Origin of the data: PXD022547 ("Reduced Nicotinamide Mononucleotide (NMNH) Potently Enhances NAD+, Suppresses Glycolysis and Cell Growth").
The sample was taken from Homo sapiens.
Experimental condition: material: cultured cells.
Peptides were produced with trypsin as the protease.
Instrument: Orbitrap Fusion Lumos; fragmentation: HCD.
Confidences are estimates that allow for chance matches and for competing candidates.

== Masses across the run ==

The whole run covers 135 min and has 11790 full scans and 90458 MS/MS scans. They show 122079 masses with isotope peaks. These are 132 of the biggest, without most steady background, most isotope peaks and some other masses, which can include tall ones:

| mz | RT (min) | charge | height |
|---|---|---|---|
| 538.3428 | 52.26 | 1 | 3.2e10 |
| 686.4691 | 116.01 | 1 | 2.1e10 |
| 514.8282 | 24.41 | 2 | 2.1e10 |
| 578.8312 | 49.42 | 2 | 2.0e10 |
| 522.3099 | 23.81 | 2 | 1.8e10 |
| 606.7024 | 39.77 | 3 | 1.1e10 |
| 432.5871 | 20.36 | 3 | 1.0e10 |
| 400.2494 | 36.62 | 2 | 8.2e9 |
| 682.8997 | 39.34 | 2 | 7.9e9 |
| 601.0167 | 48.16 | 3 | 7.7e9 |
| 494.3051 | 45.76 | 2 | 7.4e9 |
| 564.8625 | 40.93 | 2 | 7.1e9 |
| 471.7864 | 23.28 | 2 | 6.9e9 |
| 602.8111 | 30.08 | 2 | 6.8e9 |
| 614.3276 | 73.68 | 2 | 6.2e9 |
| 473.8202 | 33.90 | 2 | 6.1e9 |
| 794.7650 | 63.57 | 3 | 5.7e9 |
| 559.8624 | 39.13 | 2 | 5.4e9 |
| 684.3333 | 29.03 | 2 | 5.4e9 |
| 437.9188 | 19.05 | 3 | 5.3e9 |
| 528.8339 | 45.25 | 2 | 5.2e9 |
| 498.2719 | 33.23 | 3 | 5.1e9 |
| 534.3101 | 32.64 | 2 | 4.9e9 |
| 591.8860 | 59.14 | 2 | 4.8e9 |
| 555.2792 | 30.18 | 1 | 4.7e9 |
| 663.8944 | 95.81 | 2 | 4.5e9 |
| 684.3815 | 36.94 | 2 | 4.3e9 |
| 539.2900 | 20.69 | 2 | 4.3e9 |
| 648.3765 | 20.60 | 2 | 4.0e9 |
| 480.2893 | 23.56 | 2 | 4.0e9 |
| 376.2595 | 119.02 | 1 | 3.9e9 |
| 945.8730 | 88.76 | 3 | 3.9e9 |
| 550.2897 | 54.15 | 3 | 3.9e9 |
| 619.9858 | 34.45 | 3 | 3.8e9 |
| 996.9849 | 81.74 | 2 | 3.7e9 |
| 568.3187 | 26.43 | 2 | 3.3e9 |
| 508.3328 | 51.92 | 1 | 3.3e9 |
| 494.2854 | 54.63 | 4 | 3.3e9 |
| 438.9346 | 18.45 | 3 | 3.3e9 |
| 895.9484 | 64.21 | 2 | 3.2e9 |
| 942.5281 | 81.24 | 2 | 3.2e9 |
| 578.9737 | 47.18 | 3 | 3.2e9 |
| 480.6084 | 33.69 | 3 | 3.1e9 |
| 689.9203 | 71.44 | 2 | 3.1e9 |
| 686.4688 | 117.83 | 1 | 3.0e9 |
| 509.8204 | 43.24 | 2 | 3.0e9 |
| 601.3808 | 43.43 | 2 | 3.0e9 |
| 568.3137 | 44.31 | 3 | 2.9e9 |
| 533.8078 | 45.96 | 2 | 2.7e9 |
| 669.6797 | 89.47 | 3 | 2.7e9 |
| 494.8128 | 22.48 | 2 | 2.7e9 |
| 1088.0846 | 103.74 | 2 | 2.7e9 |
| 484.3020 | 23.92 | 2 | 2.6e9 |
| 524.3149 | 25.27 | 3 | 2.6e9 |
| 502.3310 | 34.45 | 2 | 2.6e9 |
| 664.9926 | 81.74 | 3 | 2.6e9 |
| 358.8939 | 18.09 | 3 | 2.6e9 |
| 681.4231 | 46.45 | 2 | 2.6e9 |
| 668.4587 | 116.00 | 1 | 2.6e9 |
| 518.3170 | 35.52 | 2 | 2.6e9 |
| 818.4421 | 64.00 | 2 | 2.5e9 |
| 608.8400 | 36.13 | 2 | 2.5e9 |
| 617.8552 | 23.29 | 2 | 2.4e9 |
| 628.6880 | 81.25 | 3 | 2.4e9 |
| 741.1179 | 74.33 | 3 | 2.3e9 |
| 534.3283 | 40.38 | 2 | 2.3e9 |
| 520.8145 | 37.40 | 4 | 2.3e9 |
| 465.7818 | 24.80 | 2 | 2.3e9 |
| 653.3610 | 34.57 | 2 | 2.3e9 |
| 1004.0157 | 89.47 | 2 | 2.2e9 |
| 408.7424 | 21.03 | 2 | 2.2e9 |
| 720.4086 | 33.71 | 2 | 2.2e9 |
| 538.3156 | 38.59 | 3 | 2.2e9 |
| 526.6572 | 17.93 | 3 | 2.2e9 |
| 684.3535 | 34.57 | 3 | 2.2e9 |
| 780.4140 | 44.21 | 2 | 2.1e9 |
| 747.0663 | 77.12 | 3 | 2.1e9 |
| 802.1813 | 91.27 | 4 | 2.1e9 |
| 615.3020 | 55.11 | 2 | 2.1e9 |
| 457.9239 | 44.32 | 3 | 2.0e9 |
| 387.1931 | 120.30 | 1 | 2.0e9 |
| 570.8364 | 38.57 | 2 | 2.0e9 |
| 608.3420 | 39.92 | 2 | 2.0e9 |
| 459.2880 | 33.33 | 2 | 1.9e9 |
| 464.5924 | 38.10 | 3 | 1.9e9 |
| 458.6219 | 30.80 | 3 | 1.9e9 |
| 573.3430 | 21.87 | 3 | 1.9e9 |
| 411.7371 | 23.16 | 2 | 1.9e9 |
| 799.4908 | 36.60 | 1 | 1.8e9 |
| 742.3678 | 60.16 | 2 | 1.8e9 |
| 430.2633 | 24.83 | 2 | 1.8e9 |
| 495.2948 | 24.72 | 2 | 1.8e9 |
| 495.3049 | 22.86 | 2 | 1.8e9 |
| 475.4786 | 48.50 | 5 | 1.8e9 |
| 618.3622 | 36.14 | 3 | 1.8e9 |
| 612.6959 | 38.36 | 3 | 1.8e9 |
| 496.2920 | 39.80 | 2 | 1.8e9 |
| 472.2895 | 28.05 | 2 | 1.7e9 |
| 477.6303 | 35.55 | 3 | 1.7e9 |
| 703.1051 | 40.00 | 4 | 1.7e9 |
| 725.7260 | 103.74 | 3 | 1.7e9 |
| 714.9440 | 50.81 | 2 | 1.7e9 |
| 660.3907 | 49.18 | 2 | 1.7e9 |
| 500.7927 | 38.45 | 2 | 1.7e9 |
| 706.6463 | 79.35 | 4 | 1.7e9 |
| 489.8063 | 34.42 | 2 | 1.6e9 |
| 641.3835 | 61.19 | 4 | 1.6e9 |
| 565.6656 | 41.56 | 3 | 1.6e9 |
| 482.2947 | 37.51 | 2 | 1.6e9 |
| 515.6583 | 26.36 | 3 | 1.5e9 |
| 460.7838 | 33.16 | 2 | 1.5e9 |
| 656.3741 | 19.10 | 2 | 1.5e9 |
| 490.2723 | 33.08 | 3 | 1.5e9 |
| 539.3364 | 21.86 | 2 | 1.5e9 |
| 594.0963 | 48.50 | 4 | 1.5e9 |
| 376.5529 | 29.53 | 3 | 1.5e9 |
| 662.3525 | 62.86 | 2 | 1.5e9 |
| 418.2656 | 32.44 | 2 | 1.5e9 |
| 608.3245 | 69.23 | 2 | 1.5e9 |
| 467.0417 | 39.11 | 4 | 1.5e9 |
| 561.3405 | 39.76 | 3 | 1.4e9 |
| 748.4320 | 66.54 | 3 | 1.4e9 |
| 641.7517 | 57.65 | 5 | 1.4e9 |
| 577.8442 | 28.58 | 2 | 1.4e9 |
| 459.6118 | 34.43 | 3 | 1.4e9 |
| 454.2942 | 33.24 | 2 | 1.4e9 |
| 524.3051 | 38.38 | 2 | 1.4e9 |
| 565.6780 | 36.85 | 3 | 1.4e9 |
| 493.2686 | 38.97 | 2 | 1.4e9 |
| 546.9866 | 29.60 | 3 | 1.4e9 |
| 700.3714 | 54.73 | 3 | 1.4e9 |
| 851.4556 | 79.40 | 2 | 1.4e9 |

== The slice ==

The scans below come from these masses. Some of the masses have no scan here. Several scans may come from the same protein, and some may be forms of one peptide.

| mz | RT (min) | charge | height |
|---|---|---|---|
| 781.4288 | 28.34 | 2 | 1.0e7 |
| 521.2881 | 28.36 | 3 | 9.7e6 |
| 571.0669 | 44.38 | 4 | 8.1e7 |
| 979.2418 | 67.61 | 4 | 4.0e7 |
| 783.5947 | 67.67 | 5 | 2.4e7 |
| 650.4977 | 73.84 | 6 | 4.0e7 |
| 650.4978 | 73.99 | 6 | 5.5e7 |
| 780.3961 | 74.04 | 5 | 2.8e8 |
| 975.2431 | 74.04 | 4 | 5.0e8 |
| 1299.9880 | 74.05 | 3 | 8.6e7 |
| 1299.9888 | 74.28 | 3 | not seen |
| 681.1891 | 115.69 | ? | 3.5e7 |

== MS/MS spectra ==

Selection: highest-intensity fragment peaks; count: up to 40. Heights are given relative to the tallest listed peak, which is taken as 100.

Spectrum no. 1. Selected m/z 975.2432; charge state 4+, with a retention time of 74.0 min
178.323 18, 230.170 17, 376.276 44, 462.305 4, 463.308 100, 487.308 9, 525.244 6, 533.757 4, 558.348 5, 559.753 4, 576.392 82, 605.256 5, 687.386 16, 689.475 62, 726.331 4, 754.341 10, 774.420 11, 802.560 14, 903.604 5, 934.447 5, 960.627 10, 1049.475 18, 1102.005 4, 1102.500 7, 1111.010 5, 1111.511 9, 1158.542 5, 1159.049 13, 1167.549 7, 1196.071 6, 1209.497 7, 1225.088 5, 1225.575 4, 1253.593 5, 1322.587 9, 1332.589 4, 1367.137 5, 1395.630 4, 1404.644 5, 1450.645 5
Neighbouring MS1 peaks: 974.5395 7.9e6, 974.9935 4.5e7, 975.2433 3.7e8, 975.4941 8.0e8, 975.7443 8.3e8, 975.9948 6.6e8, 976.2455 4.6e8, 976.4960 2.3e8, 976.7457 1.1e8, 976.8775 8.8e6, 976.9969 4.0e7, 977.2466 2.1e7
Labelled peaks:
y1	376.276
y2	463.308
y3	576.392
y4	689.475
y5	802.560
y6	903.604
y7	960.627
b2	487.308
b3	558.348
b4	687.386
b5	774.420
b6	934.447
b7	1049.475
b7++	525.244
b8	1209.497
b8++	605.256
b9	1322.587
b10	1450.645
b11++	754.341
b17++	1111.010
b18++	1167.549
b19++	1196.071
b17-H2O++	1102.005
b17-NH3++	1102.500
b18-H2O++	1158.542
b18-NH3++	1159.049
b24-NH3++	1367.137
b25-NH3++	1395.630
cleaved tag	230.170
b17++ isotope	1111.511
Peptide: K[TMT6plex]EAESC[Carbamidomethyl]DC[Carbamidomethyl]LQGFQLTHSLGGGTGSGMGTLLISK[TMT6plex] (prob. 0.65); alternatively K[TMT6plex]EAESC[Carbamidomethyl]DC[Carbamidomethyl]LQGFQLTHSLGGGTGSGMGTLLLSK[TMT6plex] (prob. 0.30)
These differ only by I and L, which have the same mass.
Protein: Tubulin beta-4B chain (TUBB4B, P68371) (or a close relative)

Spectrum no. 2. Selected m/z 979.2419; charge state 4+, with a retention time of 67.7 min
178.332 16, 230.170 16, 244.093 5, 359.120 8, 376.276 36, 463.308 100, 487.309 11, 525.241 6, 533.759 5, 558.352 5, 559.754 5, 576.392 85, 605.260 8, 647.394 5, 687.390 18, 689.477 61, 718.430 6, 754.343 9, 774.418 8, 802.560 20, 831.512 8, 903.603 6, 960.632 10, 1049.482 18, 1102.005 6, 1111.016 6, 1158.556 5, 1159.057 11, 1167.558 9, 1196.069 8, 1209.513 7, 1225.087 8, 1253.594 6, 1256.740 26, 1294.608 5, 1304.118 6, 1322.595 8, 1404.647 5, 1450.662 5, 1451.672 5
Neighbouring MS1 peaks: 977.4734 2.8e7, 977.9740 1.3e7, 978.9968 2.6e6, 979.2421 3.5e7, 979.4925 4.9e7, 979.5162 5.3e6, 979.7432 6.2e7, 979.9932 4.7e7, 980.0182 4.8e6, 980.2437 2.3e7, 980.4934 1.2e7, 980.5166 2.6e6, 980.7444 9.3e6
Labelled peaks:
y1	376.276
y2	463.308
y3	576.392
y4	689.477
y5	802.560
y6	903.603
y7	960.632
b2	487.309
b3	558.352
b4	687.390
b5	774.418
b7	1049.482
b7++	525.241
b8	1209.513
b8++	605.260
b9	1322.595
b10	1450.662
b11++	754.343
b17++	1111.016
b18++	1167.558
b19++	1196.069
b17-H2O++	1102.005
b18-H2O++	1158.556
b18-NH3++	1159.057
b22-H2O++	1294.608
cleaved tag	230.170
b10 isotope	1451.672
Peptide: K[TMT6plex]EAESC[Carbamidomethyl]DC[Carbamidomethyl]LQGFQLTHSLGGGTGSGM[Oxidation]GTLLISK[TMT6plex] (prob. 0.55); alternatively K[TMT6plex]EAESC[Carbamidomethyl]DC[Carbamidomethyl]LQGFQLTHSLGGGTGSGM[Oxidation]GTLLLSK[TMT6plex] (prob. 0.25); alternatively [TMT6plex]-KEAESC[Carbamidomethyl]DC[Carbamidomethyl]LQGFQLTHSLGGGTGSGM[Oxidation]GTLLISK[TMT6plex] (prob. 0.15)
Protein: Tubulin beta-4B chain (TUBB4B, P68371) (or a close relative)

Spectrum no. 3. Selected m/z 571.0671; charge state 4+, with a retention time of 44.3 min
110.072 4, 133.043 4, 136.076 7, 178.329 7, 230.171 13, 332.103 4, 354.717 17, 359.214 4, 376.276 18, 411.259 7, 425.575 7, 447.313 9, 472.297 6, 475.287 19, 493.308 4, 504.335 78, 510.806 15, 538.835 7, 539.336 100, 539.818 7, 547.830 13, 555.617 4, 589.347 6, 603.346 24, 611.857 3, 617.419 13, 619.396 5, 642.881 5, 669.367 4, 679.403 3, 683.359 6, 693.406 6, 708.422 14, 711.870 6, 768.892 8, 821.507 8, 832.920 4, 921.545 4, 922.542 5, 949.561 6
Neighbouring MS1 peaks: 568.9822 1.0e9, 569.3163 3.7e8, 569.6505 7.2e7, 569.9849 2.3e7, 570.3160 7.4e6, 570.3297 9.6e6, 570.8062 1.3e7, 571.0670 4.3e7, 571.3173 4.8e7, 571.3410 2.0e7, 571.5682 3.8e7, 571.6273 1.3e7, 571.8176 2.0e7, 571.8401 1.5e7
Labelled peaks:
y1	376.276
y2	447.313
y3	504.335
y4	617.419
b1	359.214
b2	472.297
b4	708.422
b4++	354.717
b5	821.507
b5++	411.259
b6	949.561
b6++	475.287
b7++	510.806
b9++	603.346
b10++	683.359
b11++	711.870
b12++	768.892
b13++	832.920
int C[Carbamidomethyl]GN	332.103
imm(H)	110.072
imm(C(cam))	133.043
cleaved tag	230.171
Peptide: [TMT6plex]-EIVHIQAGQC[Carbamidomethyl]GNQIGAK[TMT6plex] (prob. 0.50); alternatively [TMT6plex]-EIVHLQAGQC[Carbamidomethyl]GNQIGAK[TMT6plex] (prob. 0.50)
These differ only by I and L, which have the same mass.
Protein: Tubulin beta-4B chain (TUBB4B, P68371) (or a close relative)

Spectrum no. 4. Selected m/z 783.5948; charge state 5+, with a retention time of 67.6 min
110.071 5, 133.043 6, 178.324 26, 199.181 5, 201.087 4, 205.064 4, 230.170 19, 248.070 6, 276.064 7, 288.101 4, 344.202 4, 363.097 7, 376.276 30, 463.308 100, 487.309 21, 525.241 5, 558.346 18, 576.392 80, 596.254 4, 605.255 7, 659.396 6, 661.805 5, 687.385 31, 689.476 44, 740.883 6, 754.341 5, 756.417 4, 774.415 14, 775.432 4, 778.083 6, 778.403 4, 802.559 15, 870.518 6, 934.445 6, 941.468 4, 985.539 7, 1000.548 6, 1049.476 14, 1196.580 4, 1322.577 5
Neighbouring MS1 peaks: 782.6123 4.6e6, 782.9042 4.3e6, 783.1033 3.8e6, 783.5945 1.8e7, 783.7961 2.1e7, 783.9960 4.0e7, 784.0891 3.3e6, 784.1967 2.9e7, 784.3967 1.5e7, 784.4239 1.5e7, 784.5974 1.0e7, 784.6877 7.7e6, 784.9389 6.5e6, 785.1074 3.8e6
Labelled peaks:
y1	376.276
y2	463.308
y3	576.392
y4	689.476
y5	802.559
b2	487.309
b3	558.346
b4	687.385
b4++	344.202
b5	774.415
b6	934.445
b7	1049.476
b7++	525.241
b8++	605.255
b9	1322.577
b9++	661.805
b11++	754.341
b5-H2O	756.417
b8-H2O++	596.254
a4	659.396
int EA	201.087
int GM[Oxidation]	205.064
int SC[Carbamidomethyl]	248.070
int C[Carbamidomethyl]D	276.064
int SC[Carbamidomethyl]D	363.097
imm(H)	110.071
imm(C(cam))	133.043
cleaved tag	230.170
Peptide: K[TMT6plex]EAESC[Carbamidomethyl]DC[Carbamidomethyl]LQGFQLTHSLGGGTGSGM[Oxidation]GTLLISK[TMT6plex] (prob. 0.60); alternatively K[TMT6plex]EAESC[Carbamidomethyl]DC[Carbamidomethyl]LQGFQLTHSLGGGTGSGM[Oxidation]GTLLLSK[TMT6plex] (prob. 0.30)
These differ only by I and L, which have the same mass.
Protein: Tubulin beta-4B chain (TUBB4B, P68371) (or a close relative)

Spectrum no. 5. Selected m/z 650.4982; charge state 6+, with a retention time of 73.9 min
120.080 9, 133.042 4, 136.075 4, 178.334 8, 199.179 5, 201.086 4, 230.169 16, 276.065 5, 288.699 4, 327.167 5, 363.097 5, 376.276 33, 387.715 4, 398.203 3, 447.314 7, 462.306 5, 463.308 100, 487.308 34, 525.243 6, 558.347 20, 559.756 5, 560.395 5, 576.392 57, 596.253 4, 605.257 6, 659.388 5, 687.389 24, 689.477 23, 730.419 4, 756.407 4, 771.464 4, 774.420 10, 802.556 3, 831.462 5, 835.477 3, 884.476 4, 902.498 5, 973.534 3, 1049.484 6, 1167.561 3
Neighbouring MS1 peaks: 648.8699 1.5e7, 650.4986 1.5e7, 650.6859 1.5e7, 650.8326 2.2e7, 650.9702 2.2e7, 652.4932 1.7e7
Labelled peaks:
y1	376.276
y2	463.308
y3	576.392
y3++	288.699
y4	689.477
y5	802.556
b2	487.308
b3	558.347
b4	687.389
b5	774.420
b5++	387.715
b7	1049.484
b7++	525.243
b8++	605.257
b18++	1167.561
b5-H2O	756.407
b8-H2O++	596.253
int EA	201.086
int C[Carbamidomethyl]D	276.065
int SC[Carbamidomethyl]D	363.097
imm(F)	120.080
imm(C(cam))	133.042
cleaved tag	230.169
Peptide: K[TMT6plex]EAESC[Carbamidomethyl]DC[Carbamidomethyl]LQGFQLTHSLGGGTGSGMGTLLISK[TMT6plex] (prob. 0.50); alternatively K[TMT6plex]EAESC[Carbamidomethyl]DC[Carbamidomethyl]LQGFQLTHSLGGGTGSGMGTLLLSK[TMT6plex] (prob. 0.25); alternatively [TMT6plex]-KEAESC[Carbamidomethyl]DC[Carbamidomethyl]LQGFQLTHSLGGGTGSGMGTLLISK[TMT6plex] (prob. 0.10)
Protein: Tubulin beta-4B chain (TUBB4B, P68371) (or a close relative)

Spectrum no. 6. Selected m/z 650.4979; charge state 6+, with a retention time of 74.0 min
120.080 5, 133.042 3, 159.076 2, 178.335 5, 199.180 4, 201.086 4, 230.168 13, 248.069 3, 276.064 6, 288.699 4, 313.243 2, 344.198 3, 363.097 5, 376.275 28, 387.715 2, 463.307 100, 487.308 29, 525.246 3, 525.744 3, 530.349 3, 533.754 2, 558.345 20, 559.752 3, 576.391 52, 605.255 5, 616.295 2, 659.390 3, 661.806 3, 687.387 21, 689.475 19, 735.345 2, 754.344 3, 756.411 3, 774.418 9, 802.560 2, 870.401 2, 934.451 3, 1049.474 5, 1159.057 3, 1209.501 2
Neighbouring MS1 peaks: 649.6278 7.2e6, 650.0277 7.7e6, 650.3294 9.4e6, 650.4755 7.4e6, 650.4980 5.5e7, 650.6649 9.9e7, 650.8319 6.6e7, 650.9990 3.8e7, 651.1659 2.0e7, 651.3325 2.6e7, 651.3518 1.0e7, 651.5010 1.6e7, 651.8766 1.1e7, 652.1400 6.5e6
Labelled peaks:
y1	376.275
y2	463.307
y3	576.391
y3++	288.699
y4	689.475
y5	802.560
b2	487.308
b3	558.345
b4	687.387
b4++	344.198
b5	774.418
b5++	387.715
b6	934.451
b7	1049.474
b7++	525.246
b8	1209.501
b8++	605.255
b11++	754.344
b5-H2O	756.411
a3	530.349
a4	659.390
int GT	159.076
int EA	201.086
int SC[Carbamidomethyl]	248.069
int C[Carbamidomethyl]D	276.064
int SC[Carbamidomethyl]D	363.097
imm(F)	120.080
imm(C(cam))	133.042
cleaved tag	230.168
b7++ isotope	525.744
Peptide: K[TMT6plex]EAESC[Carbamidomethyl]DC[Carbamidomethyl]LQGFQLTHSLGGGTGSGMGTLLISK[TMT6plex] (prob. 0.55); alternatively K[TMT6plex]EAESC[Carbamidomethyl]DC[Carbamidomethyl]LQGFQLTHSLGGGTGSGMGTLLLSK[TMT6plex] (prob. 0.30); alternatively another sequence or form (prob. 0.15)
These differ only by I and L, which have the same mass.
Protein: Tubulin beta-4B chain (TUBB4B, P68371) (or a close relative)

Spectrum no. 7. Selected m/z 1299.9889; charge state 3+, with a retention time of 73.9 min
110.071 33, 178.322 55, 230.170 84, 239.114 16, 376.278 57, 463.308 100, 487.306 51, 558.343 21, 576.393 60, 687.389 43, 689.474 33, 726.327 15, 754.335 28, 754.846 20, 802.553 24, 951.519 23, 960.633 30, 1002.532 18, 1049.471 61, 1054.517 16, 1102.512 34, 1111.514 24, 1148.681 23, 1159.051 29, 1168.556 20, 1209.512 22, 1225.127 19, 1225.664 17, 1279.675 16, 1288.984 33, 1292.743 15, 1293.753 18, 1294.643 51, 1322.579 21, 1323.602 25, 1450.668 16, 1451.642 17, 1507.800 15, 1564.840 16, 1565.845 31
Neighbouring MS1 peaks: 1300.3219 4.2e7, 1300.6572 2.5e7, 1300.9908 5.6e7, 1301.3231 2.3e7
Labelled peaks:
y1	376.278
y2	463.308
y3	576.393
y4	689.474
y5	802.553
y7	960.633
y9	1148.681
y11	1292.743
y15	1564.840
y18++	951.519
b2	487.306
b3	558.343
b4	687.389
b7	1049.471
b8	1209.512
b9	1322.579
b10	1450.668
b11++	754.335
y24-H2O++	1279.675
b17-NH3++	1102.512
b18-NH3++	1159.051
b23-NH3++	1323.602
int TH	239.114
imm(H)	110.071
cleaved tag	230.170
y11 isotope	1293.753
Peptide: K[TMT6plex]EAESC[Carbamidomethyl]DC[Carbamidomethyl]LQGFQLTHSLGGGTGSGMGTLLISK[TMT6plex] (prob. 0.65); alternatively K[TMT6plex]EAESC[Carbamidomethyl]DC[Carbamidomethyl]LQGFQLTHSLGGGTGSGMGTLLLSK[TMT6plex] (prob. 0.35)
These differ only by I and L, which have the same mass.
Protein: Tubulin beta-4B chain (TUBB4B, P68371) (or a close relative)

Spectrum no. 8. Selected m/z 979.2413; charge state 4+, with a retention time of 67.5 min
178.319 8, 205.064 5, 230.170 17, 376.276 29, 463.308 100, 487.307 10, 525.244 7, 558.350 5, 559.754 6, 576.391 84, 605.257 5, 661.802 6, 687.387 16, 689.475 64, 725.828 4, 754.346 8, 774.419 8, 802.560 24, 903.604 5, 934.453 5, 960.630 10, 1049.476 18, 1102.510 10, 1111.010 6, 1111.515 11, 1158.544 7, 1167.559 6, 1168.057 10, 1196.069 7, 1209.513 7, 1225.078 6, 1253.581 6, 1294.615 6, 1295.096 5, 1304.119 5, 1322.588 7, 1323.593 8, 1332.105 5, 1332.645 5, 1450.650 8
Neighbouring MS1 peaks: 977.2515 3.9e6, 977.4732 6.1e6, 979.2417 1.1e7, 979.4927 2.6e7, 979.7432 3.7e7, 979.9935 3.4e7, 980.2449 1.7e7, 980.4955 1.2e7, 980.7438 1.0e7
Labelled peaks:
y1	376.276
y2	463.308
y3	576.391
y4	689.475
y5	802.560
y6	903.604
y7	960.630
b2	487.307
b3	558.350
b4	687.387
b5	774.419
b6	934.453
b7	1049.476
b7++	525.244
b8	1209.513
b8++	605.257
b9	1322.588
b9++	661.802
b10	1450.650
b10++	725.828
b11++	754.346
b17++	1111.010
b18++	1167.559
b19++	1196.069
b17-NH3++	1102.510
b18-H2O++	1158.544
b22-H2O++	1294.615
b22-NH3++	1295.096
int GM[Oxidation]	205.064
cleaved tag	230.170
b17++ isotope	1111.515
b18++ isotope	1168.057
b9 isotope	1323.593
Peptide: K[TMT6plex]EAESC[Carbamidomethyl]DC[Carbamidomethyl]LQGFQLTHSLGGGTGSGM[Oxidation]GTLLISK[TMT6plex] (prob. 0.60); alternatively K[TMT6plex]EAESC[Carbamidomethyl]DC[Carbamidomethyl]LQGFQLTHSLGGGTGSGM[Oxidation]GTLLLSK[TMT6plex] (prob. 0.30); alternatively [TMT6plex]-KEAESC[Carbamidomethyl]DC[Carbamidomethyl]LQGFQLTHSLGGGTGSGM[Oxidation]GTLLISK[TMT6plex] (prob. 0.10)
Protein: Tubulin beta-4B chain (TUBB4B, P68371) (or a close relative)

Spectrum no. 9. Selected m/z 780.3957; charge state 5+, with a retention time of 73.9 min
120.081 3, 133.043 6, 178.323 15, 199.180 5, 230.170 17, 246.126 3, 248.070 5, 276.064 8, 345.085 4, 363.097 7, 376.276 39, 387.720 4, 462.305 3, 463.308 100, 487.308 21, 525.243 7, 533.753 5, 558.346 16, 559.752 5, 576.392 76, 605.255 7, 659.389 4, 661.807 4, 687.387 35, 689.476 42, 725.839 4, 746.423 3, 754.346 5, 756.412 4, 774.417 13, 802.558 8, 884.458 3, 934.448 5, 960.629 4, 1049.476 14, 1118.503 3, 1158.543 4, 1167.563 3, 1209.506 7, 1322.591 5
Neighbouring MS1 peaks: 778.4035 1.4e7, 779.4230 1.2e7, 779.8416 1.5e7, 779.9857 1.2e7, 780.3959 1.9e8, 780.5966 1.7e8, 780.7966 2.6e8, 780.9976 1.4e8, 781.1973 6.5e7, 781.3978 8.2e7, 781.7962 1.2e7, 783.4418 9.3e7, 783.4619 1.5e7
Labelled peaks:
y1	376.276
y2	463.308
y3	576.392
y4	689.476
y5	802.558
y7	960.629
b2	487.308
b3	558.346
b4	687.387
b5	774.417
b6	934.448
b7	1049.476
b7++	525.243
b8	1209.506
b8++	605.255
b9	1322.591
b11++	754.346
b18++	1167.563
b5-H2O	756.412
b18-H2O++	1158.543
a4	659.389
a5	746.423
int SC[Carbamidomethyl]	248.070
int C[Carbamidomethyl]D	276.064
int SC[Carbamidomethyl]D-H2O	345.085
int SC[Carbamidomethyl]D	363.097
imm(F)	120.081
imm(C(cam))	133.043
cleaved tag	230.170
Peptide: K[TMT6plex]EAESC[Carbamidomethyl]DC[Carbamidomethyl]LQGFQLTHSLGGGTGSGMGTLLISK[TMT6plex] (prob. 0.65); alternatively K[TMT6plex]EAESC[Carbamidomethyl]DC[Carbamidomethyl]LQGFQLTHSLGGGTGSGMGTLLLSK[TMT6plex] (prob. 0.30)
These differ only by I and L, which have the same mass.
Protein: Tubulin beta-4B chain (TUBB4B, P68371) (or a close relative)

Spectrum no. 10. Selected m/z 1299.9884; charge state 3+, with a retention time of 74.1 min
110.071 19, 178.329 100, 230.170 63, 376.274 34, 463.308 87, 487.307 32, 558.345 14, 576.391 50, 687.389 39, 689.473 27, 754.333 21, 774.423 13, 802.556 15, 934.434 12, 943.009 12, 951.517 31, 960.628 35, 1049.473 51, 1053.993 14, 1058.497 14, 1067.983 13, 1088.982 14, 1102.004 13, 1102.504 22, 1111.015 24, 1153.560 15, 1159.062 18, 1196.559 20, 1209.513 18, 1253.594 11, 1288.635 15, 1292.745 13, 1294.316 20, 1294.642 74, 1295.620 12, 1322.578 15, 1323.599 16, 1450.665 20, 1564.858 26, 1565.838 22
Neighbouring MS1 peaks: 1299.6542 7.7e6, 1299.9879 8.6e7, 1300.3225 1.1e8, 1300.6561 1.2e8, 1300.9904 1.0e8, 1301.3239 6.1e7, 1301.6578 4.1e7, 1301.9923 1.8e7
Labelled peaks:
y1	376.274
y2	463.308
y3	576.391
y4	689.473
y5	802.556
y7	960.628
y11	1292.745
y15	1564.858
y18++	951.517
b2	487.307
b3	558.345
b4	687.389
b5	774.423
b7	1049.473
b8	1209.513
b9	1322.578
b10	1450.665
b11++	754.333
b17++	1111.015
y18-NH3++	943.009
b16-H2O++	1058.497
b17-H2O++	1102.004
b17-NH3++	1102.504
b23-NH3++	1323.599
precursor-NH3+++	1294.316
imm(H)	110.071
cleaved tag	230.170
precursor-NH3+++ isotope	1294.642
Peptide: K[TMT6plex]EAESC[Carbamidomethyl]DC[Carbamidomethyl]LQGFQLTHSLGGGTGSGMGTLLISK[TMT6plex] (prob. 0.65); alternatively K[TMT6plex]EAESC[Carbamidomethyl]DC[Carbamidomethyl]LQGFQLTHSLGGGTGSGMGTLLLSK[TMT6plex] (prob. 0.35)
These differ only by I and L, which have the same mass.
Protein: Tubulin beta-4B chain (TUBB4B, P68371) (or a close relative)

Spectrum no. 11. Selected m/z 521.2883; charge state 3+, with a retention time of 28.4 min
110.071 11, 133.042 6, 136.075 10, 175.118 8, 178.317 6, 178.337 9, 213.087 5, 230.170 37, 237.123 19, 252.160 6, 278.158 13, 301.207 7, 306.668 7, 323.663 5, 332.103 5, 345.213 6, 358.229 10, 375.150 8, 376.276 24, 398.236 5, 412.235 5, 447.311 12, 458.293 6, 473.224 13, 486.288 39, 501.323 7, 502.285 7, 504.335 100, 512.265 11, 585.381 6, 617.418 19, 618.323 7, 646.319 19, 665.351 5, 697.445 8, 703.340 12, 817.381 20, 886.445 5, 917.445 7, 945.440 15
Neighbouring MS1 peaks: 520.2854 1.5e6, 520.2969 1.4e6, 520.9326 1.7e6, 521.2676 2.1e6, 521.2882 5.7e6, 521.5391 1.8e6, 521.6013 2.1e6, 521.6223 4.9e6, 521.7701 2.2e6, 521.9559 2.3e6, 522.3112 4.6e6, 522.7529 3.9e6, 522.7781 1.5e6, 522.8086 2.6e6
Labelled peaks:
y1	376.276
y2	447.311
y3	504.335
y4	617.418
b1	301.207
b2	358.229
b3	486.288
b4	646.319
b5	703.340
b6	817.381
b7	945.440
a3	458.293
a4	618.323
a7	917.445
int C[Carbamidomethyl]GN	332.103
imm(C(cam))	133.042
cleaved tag	230.170
Peptide: [TMT6plex]-AGQC[Carbamidomethyl]GNQIGAK[TMT6plex] (prob. 0.99)
Protein: Tubulin beta-4B chain (TUBB4B, P68371) (or a close relative)

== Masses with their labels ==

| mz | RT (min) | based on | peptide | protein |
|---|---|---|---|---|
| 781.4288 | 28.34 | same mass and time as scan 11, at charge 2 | [TMT6plex]-AGQC[Carbamidomethyl]GNQIGAK[TMT6plex] | TUBB4B (or a close relative) |
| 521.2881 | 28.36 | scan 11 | [TMT6plex]-AGQC[Carbamidomethyl]GNQIGAK[TMT6plex] | TUBB4B (or a close relative) |
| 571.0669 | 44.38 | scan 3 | [TMT6plex]-EIVHIQAGQC[Carbamidomethyl]GNQIGAK[TMT6plex] (I or L uncertain) | TUBB4B (or a close relative) |
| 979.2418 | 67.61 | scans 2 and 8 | K[TMT6plex]EAESC[Carbamidomethyl]DC[Carbamidomethyl]LQGFQLTHSLGGGTGSGM[Oxidation]GTLLISK[TMT6plex] (site uncertain) | TUBB4B (or a close relative) |
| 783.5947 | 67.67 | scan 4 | K[TMT6plex]EAESC[Carbamidomethyl]DC[Carbamidomethyl]LQGFQLTHSLGGGTGSGM[Oxidation]GTLLISK[TMT6plex] (I or L uncertain) | TUBB4B (or a close relative) |
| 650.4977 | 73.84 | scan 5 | K[TMT6plex]EAESC[Carbamidomethyl]DC[Carbamidomethyl]LQGFQLTHSLGGGTGSGMGTLLISK[TMT6plex] (site uncertain) | TUBB4B (or a close relative) |
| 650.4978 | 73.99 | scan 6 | K[TMT6plex]EAESC[Carbamidomethyl]DC[Carbamidomethyl]LQGFQLTHSLGGGTGSGMGTLLISK[TMT6plex] (I or L uncertain) | TUBB4B (or a close relative) |
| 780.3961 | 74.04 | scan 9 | K[TMT6plex]EAESC[Carbamidomethyl]DC[Carbamidomethyl]LQGFQLTHSLGGGTGSGMGTLLISK[TMT6plex] (I or L uncertain) | TUBB4B (or a close relative) |
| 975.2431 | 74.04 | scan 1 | K[TMT6plex]EAESC[Carbamidomethyl]DC[Carbamidomethyl]LQGFQLTHSLGGGTGSGMGTLLISK[TMT6plex] (I or L uncertain) | TUBB4B (or a close relative) |
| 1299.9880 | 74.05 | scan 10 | K[TMT6plex]EAESC[Carbamidomethyl]DC[Carbamidomethyl]LQGFQLTHSLGGGTGSGMGTLLISK[TMT6plex] (I or L uncertain) | TUBB4B (or a close relative) |
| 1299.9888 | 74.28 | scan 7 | K[TMT6plex]EAESC[Carbamidomethyl]DC[Carbamidomethyl]LQGFQLTHSLGGGTGSGMGTLLISK[TMT6plex] (I or L uncertain) | TUBB4B (or a close relative) |
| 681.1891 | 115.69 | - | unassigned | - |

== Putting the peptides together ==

- Scans 1, 2, 3, 4, 5, 6, 7, 8, 9, 10 and 11: 3 peptides of Tubulin beta-4B chain (TUBB4B, P68371). These scans cover residues 3-19 and 122-154 of its 445 residues. Each could also come from a close relative.